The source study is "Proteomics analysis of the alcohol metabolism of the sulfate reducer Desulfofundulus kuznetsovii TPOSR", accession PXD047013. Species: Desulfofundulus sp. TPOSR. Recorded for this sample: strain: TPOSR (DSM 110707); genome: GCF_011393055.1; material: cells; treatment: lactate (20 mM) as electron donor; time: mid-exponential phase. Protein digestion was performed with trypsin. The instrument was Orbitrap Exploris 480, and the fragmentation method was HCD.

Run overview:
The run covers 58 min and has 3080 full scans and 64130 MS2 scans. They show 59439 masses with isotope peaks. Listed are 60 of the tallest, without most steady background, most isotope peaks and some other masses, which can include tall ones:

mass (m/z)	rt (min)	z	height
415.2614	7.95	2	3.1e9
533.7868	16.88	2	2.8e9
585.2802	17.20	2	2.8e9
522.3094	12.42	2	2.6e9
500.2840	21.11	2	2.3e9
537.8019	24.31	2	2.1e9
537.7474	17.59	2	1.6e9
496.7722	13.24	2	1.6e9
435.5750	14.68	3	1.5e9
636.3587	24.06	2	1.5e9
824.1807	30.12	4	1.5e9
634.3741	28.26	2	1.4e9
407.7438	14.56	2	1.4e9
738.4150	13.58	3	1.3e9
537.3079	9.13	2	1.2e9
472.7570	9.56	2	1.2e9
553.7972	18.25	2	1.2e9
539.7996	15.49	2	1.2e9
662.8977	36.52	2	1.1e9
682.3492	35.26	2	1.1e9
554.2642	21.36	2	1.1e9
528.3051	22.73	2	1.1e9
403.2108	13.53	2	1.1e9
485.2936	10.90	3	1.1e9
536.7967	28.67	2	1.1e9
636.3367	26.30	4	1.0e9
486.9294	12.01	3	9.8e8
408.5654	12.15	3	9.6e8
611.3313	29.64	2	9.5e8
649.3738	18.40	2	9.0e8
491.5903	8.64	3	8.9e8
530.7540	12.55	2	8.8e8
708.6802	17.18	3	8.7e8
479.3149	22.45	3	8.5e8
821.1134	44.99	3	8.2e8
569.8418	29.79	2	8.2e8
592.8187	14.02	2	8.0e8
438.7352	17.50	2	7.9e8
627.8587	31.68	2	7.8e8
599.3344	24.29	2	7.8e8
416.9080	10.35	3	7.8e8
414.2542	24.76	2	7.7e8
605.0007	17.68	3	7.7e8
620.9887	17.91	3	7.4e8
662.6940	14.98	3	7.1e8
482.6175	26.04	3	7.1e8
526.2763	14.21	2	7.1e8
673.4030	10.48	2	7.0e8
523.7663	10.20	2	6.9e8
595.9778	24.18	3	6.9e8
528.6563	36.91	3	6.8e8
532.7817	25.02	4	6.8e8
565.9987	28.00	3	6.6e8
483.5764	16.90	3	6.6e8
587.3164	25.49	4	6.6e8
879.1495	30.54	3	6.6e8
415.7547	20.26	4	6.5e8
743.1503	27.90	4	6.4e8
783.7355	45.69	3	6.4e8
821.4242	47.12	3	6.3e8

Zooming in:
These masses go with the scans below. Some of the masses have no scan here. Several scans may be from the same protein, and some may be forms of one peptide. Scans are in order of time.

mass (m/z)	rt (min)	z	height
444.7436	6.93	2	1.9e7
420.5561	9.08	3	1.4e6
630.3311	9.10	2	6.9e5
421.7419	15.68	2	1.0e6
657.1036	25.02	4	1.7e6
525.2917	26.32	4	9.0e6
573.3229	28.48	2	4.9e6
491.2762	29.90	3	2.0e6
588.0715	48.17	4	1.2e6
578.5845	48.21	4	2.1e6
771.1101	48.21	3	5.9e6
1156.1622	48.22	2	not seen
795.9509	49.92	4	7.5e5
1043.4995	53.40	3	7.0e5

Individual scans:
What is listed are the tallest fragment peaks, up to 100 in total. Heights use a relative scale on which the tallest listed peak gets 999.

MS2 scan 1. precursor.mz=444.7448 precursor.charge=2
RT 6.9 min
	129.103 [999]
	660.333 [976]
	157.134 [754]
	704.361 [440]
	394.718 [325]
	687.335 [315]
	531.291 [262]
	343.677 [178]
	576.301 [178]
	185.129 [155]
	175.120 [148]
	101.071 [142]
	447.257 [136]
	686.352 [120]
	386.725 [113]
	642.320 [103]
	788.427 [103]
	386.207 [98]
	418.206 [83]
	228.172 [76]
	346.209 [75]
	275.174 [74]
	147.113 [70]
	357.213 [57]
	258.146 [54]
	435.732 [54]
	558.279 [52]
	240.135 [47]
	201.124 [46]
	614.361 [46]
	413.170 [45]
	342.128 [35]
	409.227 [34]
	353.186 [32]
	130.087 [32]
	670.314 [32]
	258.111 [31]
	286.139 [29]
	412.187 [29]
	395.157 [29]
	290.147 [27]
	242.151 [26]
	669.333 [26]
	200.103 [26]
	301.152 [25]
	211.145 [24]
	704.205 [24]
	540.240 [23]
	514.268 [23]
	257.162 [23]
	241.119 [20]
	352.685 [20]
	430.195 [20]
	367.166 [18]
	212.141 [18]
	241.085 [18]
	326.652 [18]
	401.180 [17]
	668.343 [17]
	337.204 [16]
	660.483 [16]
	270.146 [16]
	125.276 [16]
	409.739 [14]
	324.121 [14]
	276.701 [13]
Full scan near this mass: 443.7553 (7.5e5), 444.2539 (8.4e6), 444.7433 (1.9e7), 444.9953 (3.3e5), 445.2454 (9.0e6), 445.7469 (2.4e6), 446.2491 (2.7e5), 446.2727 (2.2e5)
Interpretation: AIQETAQK
Chance of being right: 0.99
Not ruled out: none in contention
From: 4Fe-4S dicluster domain-containing protein (SAMN02745219_00971, A0A1M6DM77, Desulfofundulus thermosubterraneus)
Fragment ions: imm. Q 101.071, y1-H2O 129.103, y1-NH3 130.087, y1 147.113, a2 157.134, b2 185.129, y2-H2O 257.162, y2-NH3 258.146, y2 275.174, internal TAQ 301.152, y6-H2O++ 343.677, y3 346.209, y6++ 352.685, y7++ 409.227, internal QETA 430.195, y4 447.257, y5 576.301, y6-H2O 686.352, y6-NH3 687.335, y6 704.361

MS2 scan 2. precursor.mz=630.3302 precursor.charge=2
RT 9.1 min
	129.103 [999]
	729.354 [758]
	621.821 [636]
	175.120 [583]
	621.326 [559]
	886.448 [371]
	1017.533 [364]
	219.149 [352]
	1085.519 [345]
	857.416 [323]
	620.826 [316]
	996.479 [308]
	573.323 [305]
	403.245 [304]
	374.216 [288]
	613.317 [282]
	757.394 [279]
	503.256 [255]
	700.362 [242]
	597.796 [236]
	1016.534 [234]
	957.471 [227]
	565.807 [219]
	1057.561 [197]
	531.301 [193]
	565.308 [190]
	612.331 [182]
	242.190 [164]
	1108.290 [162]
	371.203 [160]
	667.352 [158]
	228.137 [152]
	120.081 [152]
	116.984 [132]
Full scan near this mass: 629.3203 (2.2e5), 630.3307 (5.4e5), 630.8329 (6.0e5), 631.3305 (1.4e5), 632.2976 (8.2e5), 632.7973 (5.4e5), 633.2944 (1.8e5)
Interpretation: FVRQPEEAQR
Chance of being right: 0.99
Not ruled out: none in contention
From: 4Fe-4S dicluster domain-containing protein (SAMN02745219_00971, A0A1M6DM77, Desulfofundulus thermosubterraneus)
Fragment ions: imm. F 120.081, y1 175.120, a2 219.149, y3 374.216, b3 403.245, y4 503.256, b4 531.301, parent-H2O++ 621.326, parent-NH3++ 621.821, y6 729.354, b6 757.394, y7 857.416, b7 886.448, b8 957.471, y8-NH3 996.479, b9 1085.519

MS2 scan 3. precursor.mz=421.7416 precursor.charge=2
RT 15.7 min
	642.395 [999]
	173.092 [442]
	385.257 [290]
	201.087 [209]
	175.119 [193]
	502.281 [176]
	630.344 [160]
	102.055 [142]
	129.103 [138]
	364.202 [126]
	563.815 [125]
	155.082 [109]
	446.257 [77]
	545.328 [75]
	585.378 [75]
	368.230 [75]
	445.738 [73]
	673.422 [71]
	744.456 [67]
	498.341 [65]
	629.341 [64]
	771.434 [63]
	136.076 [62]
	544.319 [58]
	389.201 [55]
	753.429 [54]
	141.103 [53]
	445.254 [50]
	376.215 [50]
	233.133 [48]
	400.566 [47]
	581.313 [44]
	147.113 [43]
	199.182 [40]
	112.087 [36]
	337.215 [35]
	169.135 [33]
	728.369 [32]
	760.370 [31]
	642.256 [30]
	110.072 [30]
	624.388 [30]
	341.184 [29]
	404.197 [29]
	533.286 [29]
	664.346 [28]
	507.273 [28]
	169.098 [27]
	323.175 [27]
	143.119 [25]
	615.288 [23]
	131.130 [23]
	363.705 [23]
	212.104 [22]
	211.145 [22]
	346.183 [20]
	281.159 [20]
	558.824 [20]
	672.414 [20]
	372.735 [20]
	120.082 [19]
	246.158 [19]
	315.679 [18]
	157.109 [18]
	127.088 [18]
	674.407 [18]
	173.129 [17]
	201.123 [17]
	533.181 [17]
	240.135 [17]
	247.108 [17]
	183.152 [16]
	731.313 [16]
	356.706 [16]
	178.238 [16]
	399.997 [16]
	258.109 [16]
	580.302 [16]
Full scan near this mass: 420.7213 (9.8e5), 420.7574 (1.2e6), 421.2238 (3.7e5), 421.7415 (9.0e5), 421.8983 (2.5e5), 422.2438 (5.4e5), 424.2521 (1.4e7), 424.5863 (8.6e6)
Interpretation: AEGSLPLR
Chance of being right: 0.99
Not ruled out: none in contention
From: 4Fe-4S dicluster domain-containing protein (SAMN02745219_00971, A0A1M6DM77, Desulfofundulus thermosubterraneus)
Fragment ions: imm. E 102.055, imm. R-NH3 112.087, y1-H2O 157.109, a2 173.092, internal SL-CO 173.129, y1 175.119, b2 201.087, internal SL 201.123, internal LP 211.145, b3 258.109, y3-NH3 368.230, y3 385.257, y4 498.341, y5 585.378, y6-H2O 624.388, y6 642.395, y7-H2O 753.429, y7 771.434

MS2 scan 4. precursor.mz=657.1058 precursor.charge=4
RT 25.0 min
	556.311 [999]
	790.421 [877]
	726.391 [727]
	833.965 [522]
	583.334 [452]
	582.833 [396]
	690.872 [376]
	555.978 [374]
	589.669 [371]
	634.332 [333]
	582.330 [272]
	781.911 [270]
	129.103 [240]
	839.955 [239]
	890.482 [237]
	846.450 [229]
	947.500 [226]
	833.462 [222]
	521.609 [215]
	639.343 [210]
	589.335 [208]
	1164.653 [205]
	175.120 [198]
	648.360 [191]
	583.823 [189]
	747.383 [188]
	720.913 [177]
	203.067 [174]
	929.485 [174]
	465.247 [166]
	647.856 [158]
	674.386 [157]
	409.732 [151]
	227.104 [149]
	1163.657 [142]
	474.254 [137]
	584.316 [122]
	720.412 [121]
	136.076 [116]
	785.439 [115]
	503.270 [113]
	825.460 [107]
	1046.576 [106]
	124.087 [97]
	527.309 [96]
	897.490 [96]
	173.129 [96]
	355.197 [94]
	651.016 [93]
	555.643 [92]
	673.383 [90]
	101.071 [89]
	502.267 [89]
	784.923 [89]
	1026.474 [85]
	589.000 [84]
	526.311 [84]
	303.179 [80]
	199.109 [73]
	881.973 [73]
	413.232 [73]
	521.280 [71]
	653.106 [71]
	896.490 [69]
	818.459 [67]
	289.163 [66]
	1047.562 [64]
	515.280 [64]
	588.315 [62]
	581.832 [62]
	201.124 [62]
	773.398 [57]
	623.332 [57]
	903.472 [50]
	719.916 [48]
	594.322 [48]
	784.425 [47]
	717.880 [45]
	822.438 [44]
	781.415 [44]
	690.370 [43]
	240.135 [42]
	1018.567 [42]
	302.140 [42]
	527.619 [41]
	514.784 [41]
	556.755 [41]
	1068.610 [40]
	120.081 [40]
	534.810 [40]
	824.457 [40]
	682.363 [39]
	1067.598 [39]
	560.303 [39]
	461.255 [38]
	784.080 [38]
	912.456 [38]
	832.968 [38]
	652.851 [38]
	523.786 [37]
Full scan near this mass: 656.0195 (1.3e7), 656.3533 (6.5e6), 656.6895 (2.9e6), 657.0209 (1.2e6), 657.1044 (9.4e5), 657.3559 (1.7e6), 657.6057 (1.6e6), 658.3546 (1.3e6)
Interpretation: YLREQGVTVQALTHEVVRNEQR
Chance of being right: 0.99
Not ruled out: none in contention
From: 4Fe-4S dicluster domain-containing protein (SAMN02745219_02793, A0A1M6K6D8, Desulfofundulus thermosubterraneus)
Fragment ions: imm. Q 101.071, imm. Y 136.076, y1 175.120, y2 303.179, b8-H2O++ 465.247, b8++ 474.254, b9-H2O++ 514.784, y8++ 515.280, b9++ 523.786, y14+++ 560.303, b11++ 623.332, y10++ 634.332, parent-NH3++++ 652.851, parent-NH3++++ M+1 653.106, y11-NH3++ 682.363, y11++ 690.872, y12-NH3++ 717.880, y12++ 726.391, b6 747.383, y13-H2O++ 781.415, y13-NH3++ 781.911, y13++ 790.421, a7 818.459, y14++ 839.955, b7 846.450, y15-NH3++ 881.973, y15++ 890.482, b8-H2O 929.485, b8 947.500, a9 1018.567, b9 1046.576

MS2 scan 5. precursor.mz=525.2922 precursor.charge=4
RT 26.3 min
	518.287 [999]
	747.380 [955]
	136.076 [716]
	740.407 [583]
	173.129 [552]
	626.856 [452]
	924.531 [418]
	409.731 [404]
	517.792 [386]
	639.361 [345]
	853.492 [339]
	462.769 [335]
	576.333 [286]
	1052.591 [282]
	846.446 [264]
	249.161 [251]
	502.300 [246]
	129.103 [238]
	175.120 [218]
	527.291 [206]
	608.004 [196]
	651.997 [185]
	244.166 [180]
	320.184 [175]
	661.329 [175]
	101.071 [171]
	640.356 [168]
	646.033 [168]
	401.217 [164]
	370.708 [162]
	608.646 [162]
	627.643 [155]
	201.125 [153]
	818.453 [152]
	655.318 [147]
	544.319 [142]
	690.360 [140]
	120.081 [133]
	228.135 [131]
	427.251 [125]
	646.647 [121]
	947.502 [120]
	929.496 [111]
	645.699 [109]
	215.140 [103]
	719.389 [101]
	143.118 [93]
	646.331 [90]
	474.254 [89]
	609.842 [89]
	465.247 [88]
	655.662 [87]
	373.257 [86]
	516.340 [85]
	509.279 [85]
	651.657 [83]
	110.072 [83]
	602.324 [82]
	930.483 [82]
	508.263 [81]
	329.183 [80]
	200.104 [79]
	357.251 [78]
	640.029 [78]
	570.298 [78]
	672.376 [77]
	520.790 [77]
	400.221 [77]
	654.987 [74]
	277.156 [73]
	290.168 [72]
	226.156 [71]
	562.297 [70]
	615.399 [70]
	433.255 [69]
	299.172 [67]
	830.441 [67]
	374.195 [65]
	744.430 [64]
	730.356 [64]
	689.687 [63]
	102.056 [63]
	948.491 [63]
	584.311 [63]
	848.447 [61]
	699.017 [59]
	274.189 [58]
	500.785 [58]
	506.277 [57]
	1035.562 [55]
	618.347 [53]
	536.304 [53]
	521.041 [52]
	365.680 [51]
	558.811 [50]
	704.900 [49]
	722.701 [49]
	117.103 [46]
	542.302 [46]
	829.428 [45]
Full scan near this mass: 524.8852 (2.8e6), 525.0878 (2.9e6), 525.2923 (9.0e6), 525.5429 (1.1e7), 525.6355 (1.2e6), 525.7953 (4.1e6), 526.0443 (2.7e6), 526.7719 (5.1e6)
Compared with scan 4, this peptide measures about 527.25 Da lighter. Shared peaks include that scan's b6, b7, b8, b8++ and y1. Moved by the same mass, divided by the ion's charge: that scan's y10++ to 370.708 (y6++ here), y11++ to 427.251 (y7++ here), y12++ to 462.769 (y8++ here), y14++ to 576.333 (y10++ here), y15++ to 626.856 (y11++ here).
Interpretation: YLREQGVTVQALTHEVVR
Chance of being right: 0.99
Not ruled out: none in contention
From: 4Fe-4S dicluster domain-containing protein (SAMN02745219_02793, A0A1M6K6D8, Desulfofundulus thermosubterraneus)
Fragment ions: imm. Q 101.071, imm. E 102.056, imm. H 110.072, imm. Y 136.076, internal VT-CO 173.129, y1 175.120, internal QA 200.104, internal VT 201.125, internal LT 215.140, internal VQ 228.135, a2 249.161, y2 274.189, b2 277.156, internal VQA 299.172, y5++ 320.184, internal TVQ 329.183, b6-NH3++ 365.680, y6++ 370.708, y3 373.257, b6++ 374.195, internal TVQA 400.221, y7++ 427.251, b3 433.255, y8++ 462.769, b8-H2O++ 465.247, b8++ 474.254, y4 502.300, y9-H2O++ 517.792, y9-NH3++ 518.287, parent-H2O++++ 520.790, parent-NH3++++ 521.041, b4 562.297, y10++ 576.333, y16+++ 608.004, y11-NH3++ 618.347, y11++ 626.856, y5 639.361, y17+++ 645.699, y17+++ M+1 646.033, b5 690.360, y13++ 704.900, a6 719.389, b6-NH3 730.356, y6 740.407, b6 747.380, a7 818.453, b7-NH3 829.428, b7 846.446, y7 853.492, y8 924.531, b8-H2O 929.496, b8 947.502, y9-NH3 1035.562, y9 1052.591

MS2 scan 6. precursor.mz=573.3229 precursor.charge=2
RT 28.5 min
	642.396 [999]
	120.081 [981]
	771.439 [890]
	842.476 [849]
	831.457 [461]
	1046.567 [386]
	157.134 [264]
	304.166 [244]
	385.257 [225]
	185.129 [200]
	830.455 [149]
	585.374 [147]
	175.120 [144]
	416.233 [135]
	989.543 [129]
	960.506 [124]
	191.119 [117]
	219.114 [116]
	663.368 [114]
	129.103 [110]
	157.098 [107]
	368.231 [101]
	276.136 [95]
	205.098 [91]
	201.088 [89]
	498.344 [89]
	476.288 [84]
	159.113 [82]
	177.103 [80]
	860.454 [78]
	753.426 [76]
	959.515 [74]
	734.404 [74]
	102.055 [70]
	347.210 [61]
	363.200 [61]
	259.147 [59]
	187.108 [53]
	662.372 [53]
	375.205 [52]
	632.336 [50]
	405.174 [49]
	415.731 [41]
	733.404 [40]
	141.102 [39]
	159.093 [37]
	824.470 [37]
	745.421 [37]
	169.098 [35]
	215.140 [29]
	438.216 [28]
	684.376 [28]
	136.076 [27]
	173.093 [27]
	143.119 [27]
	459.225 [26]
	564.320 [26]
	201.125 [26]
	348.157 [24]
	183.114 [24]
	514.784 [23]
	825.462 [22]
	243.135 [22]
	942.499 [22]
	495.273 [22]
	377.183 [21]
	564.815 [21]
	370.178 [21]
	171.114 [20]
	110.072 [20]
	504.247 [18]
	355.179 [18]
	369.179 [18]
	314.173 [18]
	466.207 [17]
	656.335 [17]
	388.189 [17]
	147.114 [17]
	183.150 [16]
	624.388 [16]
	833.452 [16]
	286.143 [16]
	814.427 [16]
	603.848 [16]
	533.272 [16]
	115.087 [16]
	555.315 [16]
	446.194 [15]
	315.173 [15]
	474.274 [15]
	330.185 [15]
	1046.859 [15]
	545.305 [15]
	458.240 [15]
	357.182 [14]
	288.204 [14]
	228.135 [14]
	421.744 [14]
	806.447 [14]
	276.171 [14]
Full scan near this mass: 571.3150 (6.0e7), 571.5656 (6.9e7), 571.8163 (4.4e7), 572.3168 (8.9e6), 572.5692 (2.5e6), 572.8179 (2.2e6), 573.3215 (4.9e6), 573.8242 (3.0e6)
Compared with scan 3, the neutral mass is about 303.16 Da heavier. The peaks in common include that scan's y1, y3, y4, y5, y6 and y7. Shifted by that mass: that scan's b2 to 504.247 (b5 here).
Interpretation: VGFAEGSLPLR
Chance of being right: 0.99
Not ruled out: none in contention
From: 4Fe-4S dicluster domain-containing protein (SAMN02745219_00971, A0A1M6DM77, Desulfofundulus thermosubterraneus)
Fragment ions: imm. E 102.055, imm. F 120.081, a2 129.103, b2 157.098, internal AE-CO 173.093, y1 175.120, internal GF-CO 177.103, internal SL-H2O 183.114, internal FA-CO 191.119, internal AE 201.088, internal SL 201.125, internal GF 205.098, internal FA 219.114, internal GFA 276.136, a3 276.171, y2 288.204, b3 304.166, a4 347.210, internal FAE 348.157, y3-NH3 368.231, b4 375.205, y3 385.257, y8++ 421.744, y9++ 495.273, y4 498.344, b5 504.247, y10-H2O++ 514.784, parent-H2O++ 564.320, y5 585.374, y6-H2O 624.388, y6 642.396, y7-H2O 753.426, y7 771.439, y8-H2O 824.470, y8 842.476, y9 989.543, y10 1046.567

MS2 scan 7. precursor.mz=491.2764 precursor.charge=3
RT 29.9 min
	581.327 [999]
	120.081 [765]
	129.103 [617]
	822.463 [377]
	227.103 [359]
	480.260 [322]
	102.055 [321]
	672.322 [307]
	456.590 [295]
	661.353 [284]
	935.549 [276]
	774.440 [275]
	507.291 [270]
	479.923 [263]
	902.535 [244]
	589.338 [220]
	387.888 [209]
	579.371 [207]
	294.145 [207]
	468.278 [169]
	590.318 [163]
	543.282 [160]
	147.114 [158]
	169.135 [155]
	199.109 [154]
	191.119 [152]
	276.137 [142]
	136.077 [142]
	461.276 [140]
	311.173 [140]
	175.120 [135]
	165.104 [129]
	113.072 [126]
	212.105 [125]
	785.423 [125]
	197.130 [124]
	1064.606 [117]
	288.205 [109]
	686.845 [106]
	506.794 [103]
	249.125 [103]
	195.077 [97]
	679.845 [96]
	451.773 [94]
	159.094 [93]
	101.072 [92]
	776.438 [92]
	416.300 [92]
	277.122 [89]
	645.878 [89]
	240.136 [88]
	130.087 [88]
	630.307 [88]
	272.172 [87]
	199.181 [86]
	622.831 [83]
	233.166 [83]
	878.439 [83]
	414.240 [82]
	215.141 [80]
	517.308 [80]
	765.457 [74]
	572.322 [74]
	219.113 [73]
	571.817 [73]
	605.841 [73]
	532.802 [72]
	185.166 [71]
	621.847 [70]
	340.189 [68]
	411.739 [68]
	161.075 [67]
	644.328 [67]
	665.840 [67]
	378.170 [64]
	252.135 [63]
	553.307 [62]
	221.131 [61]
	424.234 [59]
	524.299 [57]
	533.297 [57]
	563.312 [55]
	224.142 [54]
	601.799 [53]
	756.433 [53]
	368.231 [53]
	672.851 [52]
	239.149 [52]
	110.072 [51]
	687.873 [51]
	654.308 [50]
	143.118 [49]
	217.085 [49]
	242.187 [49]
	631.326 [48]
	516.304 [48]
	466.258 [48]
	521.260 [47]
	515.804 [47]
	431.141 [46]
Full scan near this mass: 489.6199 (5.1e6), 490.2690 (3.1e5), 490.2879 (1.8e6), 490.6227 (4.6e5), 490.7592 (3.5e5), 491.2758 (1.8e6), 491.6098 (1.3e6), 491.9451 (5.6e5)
Interpretation: NPVPEIGWYKLR
Chance of being right: 0.99
Not ruled out: none in contention
From: Type 1 glutamine amidotransferase (GFC01_14835, A0A6N7ITX9, Desulfofundulus thermobenzoicus)
Fragment ions: imm. E 102.055, imm. Y 136.077, imm. W 159.094, y1 175.120, b2-NH3 195.077, b2 212.105, y2 288.205, b3-NH3 294.145, b3 311.173, internal PEI 340.189, y9+++ 387.888, y6++ 411.739, y3 416.300, y7++ 468.278, y8++ 532.802, y9-H2O++ 572.322, y4 579.371, y9++ 581.327, y6 822.463, y7 935.549, y8 1064.606

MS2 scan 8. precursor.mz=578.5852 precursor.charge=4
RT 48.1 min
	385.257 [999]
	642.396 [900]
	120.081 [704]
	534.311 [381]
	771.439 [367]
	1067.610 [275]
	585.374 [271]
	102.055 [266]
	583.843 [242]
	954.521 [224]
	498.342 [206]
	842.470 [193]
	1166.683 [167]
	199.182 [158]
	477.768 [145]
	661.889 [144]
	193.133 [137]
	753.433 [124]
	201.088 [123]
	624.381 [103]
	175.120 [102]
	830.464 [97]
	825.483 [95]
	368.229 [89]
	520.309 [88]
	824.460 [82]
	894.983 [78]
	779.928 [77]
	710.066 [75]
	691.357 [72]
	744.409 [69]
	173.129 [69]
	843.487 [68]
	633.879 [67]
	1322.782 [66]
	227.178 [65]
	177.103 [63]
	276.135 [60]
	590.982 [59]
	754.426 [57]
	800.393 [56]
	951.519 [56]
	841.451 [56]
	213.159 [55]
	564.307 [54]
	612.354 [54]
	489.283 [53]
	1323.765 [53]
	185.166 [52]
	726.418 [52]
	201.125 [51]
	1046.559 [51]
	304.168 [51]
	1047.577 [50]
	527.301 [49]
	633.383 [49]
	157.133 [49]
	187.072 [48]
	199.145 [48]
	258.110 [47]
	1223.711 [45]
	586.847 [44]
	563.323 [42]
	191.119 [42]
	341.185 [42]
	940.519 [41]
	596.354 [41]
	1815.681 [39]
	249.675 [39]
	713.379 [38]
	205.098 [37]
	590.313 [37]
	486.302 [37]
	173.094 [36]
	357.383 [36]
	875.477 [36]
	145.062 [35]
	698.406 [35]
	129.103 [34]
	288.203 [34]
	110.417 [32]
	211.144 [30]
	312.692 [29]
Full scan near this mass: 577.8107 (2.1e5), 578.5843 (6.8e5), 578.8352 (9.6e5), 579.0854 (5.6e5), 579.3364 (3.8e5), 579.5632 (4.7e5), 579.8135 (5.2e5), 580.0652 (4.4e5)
Against scan 6, the neutral mass is about 1165.68 Da heavier. The peaks in common include that scan's y2, y3, y4, y5, y6, y7, y8 and y10. Shifted by that mass: scan 6's b2 to 1322.782 (b12 here).
Interpretation: LLQNKEVELVVGFAEGSLPLR
Chance of being right: 0.99
Not ruled out: none in contention
From: 4Fe-4S dicluster domain-containing protein (SAMN02745219_00971, A0A1M6DM77, Desulfofundulus thermosubterraneus)
Fragment ions: imm. E 102.055, imm. F 120.081, internal GS 145.062, internal AE-CO 173.094, internal SL-CO 173.129, y1 175.120, internal GF-CO 177.103, internal LV-CO 185.166, internal EG 187.072, y3++ 193.133, internal VV 199.145, a2 199.182, internal AE 201.088, internal SL 201.125, internal GF 205.098, internal LP 211.144, internal LV 213.159, b2 227.178, y4++ 249.675, internal AEG 258.110, internal GFA 276.135, y2 288.203, internal VGF 304.168, y6-H2O++ 312.692, y3-NH3 368.229, y3 385.257, b8++ 477.768, y4 498.342, b9++ 534.311, y11-H2O++ 564.307, b10++ 583.843, y5 585.374, y6-H2O 624.381, b11++ 633.383, b11++ M+1 633.879, y6 642.396, b12++ 661.889, b6 726.418, y7-H2O 753.433, y7 771.439, y8-H2O 824.460, b7 825.483, y8 842.470, b8 954.521, y10 1046.559, b9 1067.610, b10 1166.683, b12 1322.782

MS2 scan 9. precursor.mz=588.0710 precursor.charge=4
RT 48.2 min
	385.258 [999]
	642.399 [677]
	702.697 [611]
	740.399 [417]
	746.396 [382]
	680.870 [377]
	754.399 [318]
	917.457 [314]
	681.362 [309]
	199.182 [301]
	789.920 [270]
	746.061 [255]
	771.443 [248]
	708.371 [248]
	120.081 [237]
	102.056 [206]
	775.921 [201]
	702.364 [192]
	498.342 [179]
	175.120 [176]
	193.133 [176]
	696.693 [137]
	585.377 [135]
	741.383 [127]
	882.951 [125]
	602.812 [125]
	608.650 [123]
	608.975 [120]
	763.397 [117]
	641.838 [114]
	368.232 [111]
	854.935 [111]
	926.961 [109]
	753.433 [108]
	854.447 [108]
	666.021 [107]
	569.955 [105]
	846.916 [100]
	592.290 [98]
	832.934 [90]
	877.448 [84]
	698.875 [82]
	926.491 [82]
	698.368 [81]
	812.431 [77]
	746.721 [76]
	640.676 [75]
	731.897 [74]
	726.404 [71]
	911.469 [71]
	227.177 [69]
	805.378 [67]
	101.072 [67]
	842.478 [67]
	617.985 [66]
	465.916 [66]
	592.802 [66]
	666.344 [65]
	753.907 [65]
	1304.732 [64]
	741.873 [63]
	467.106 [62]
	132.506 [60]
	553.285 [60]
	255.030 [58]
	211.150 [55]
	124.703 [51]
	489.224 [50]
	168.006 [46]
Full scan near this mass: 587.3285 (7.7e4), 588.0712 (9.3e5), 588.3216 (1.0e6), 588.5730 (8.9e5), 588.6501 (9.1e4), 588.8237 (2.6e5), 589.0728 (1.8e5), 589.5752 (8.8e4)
Interpretation: no confident match

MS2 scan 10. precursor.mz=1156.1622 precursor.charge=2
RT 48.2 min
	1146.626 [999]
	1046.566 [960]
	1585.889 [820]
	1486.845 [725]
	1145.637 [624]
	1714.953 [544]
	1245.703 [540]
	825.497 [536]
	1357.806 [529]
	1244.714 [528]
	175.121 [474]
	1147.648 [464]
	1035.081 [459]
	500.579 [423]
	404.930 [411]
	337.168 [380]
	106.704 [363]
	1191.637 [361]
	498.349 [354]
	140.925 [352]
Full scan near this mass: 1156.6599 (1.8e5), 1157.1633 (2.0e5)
Same neutral mass as scan 8, at another charge and at about the same time. Recurring here: that scan's b7, y1, y4 and y10.
Interpretation: LLQNKEVELVVGFAEGSLPLR
Chance of being right: 0.90
Not ruled out: none in contention
From: 4Fe-4S dicluster domain-containing protein (SAMN02745219_00971, A0A1M6DM77, Desulfofundulus thermosubterraneus)
Fragment ions: y1 175.121, y4 498.349, b7 825.497, y10 1046.566, y11 1145.637, parent-NH3++ 1147.648, y12 1244.714, y13 1357.806, y14 1486.845, y15 1585.889, y16 1714.953

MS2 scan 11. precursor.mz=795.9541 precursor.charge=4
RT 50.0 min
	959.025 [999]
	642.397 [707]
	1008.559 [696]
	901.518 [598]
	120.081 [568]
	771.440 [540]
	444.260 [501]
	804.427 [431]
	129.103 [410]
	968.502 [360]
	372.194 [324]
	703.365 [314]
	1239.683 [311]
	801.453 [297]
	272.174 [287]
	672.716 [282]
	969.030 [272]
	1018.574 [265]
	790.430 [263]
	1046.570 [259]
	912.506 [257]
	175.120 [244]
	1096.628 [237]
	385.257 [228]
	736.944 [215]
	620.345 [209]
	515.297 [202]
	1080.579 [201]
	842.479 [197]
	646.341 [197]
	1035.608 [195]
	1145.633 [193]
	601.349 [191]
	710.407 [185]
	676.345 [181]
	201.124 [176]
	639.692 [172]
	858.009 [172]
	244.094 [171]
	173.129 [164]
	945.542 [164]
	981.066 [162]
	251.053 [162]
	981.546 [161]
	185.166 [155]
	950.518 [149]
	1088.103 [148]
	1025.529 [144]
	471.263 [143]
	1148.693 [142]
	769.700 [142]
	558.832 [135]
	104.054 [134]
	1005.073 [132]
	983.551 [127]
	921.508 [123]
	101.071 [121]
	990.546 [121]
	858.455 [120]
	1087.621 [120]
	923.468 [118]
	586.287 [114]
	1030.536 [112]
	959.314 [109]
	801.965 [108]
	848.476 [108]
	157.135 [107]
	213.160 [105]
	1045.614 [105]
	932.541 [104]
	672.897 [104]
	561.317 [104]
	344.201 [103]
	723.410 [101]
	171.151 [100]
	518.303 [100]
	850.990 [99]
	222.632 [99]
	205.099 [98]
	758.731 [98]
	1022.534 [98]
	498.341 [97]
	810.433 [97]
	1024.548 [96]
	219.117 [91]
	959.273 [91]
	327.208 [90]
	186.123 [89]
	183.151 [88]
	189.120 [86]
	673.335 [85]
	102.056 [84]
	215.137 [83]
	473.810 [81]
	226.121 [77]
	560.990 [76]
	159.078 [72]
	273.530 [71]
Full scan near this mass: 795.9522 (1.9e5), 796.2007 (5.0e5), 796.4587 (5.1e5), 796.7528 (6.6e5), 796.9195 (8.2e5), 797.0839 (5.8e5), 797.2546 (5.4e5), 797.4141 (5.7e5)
Compared with scan 8, the neutral mass is about 869.48 Da heavier. The peaks in common include scan 8's y1, y3, y4, y6, y7, y8 and y10. Shifted by that mass, divided by the ion's charge: scan 8's b8++ to 912.506 (b16++ here), b9++ to 969.030 (b17++ here), b10++ to 1018.574 (b18++ here).
Interpretation: AIQETAQKLLQNKEVELVVGFAEGSLPLR
Chance of being right: 0.90
Not ruled out: none in contention
From: 4Fe-4S dicluster domain-containing protein (SAMN02745219_00971, A0A1M6DM77, Desulfofundulus thermosubterraneus)
Fragment ions: imm. Q 101.071, imm. E 102.056, imm. F 120.081, a2 157.135, y1 175.120, y3 385.257, y4 498.341, y6 642.397, y7 771.440, y8 842.479, b16++ 912.506, b17++ 969.030, b9 983.551, b18++ 1018.574, y10 1046.570, b20-H2O++ 1087.621, b20-NH3++ 1088.103, b10 1096.628, y11 1145.633

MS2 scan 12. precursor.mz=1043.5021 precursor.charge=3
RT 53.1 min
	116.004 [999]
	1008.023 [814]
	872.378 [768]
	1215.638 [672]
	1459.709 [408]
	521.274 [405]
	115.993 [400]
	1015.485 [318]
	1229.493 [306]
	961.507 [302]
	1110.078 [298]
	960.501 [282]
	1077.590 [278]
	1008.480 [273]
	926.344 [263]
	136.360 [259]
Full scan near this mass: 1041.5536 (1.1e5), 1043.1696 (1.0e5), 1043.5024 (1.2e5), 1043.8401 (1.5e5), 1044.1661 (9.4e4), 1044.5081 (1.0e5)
Interpretation: not identified

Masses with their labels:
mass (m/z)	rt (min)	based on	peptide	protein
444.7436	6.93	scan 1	AIQETAQK	4Fe-4S dicluster domain-containing protein (A0A1M6DM77)
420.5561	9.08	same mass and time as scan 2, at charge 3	FVRQPEEAQR	4Fe-4S dicluster domain-containing protein (A0A1M6DM77)
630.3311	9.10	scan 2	FVRQPEEAQR	4Fe-4S dicluster domain-containing protein (A0A1M6DM77)
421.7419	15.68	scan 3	AEGSLPLR	4Fe-4S dicluster domain-containing protein (A0A1M6DM77)
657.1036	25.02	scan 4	YLREQGVTVQALTHEVVRNEQR	4Fe-4S dicluster domain-containing protein (A0A1M6K6D8)
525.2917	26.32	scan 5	YLREQGVTVQALTHEVVR	4Fe-4S dicluster domain-containing protein (A0A1M6K6D8)
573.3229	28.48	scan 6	VGFAEGSLPLR	4Fe-4S dicluster domain-containing protein (A0A1M6DM77)
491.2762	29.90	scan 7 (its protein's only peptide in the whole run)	NPVPEIGWYKLR	Type 1 glutamine amidotransferase (A0A6N7ITX9) (rests on one peptide)
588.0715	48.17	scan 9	not assigned	-
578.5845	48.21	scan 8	LLQNKEVELVVGFAEGSLPLR	4Fe-4S dicluster domain-containing protein (A0A1M6DM77)
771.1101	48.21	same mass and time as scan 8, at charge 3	LLQNKEVELVVGFAEGSLPLR	4Fe-4S dicluster domain-containing protein (A0A1M6DM77)
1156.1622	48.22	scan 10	LLQNKEVELVVGFAEGSLPLR	4Fe-4S dicluster domain-containing protein (A0A1M6DM77)
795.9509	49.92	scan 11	AIQETAQKLLQNKEVELVVGFAEGSLPLR	4Fe-4S dicluster domain-containing protein (A0A1M6DM77)
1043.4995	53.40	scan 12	not assigned	-

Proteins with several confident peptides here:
- Scans 1, 2, 3, 6, 8, 10 and 11: 6 peptides of 4Fe-4S dicluster domain-containing protein (SAMN02745219_00971, A0A1M6DM77, Desulfofundulus thermosubterraneus). These scans cover residues 7-35 and 40-49 of its 320 residues.
- Scans 4 and 5: 2 peptides of 4Fe-4S dicluster domain-containing protein (SAMN02745219_02793, A0A1M6K6D8, Desulfofundulus thermosubterraneus). These scans cover residues 61-82 of its 133 residues.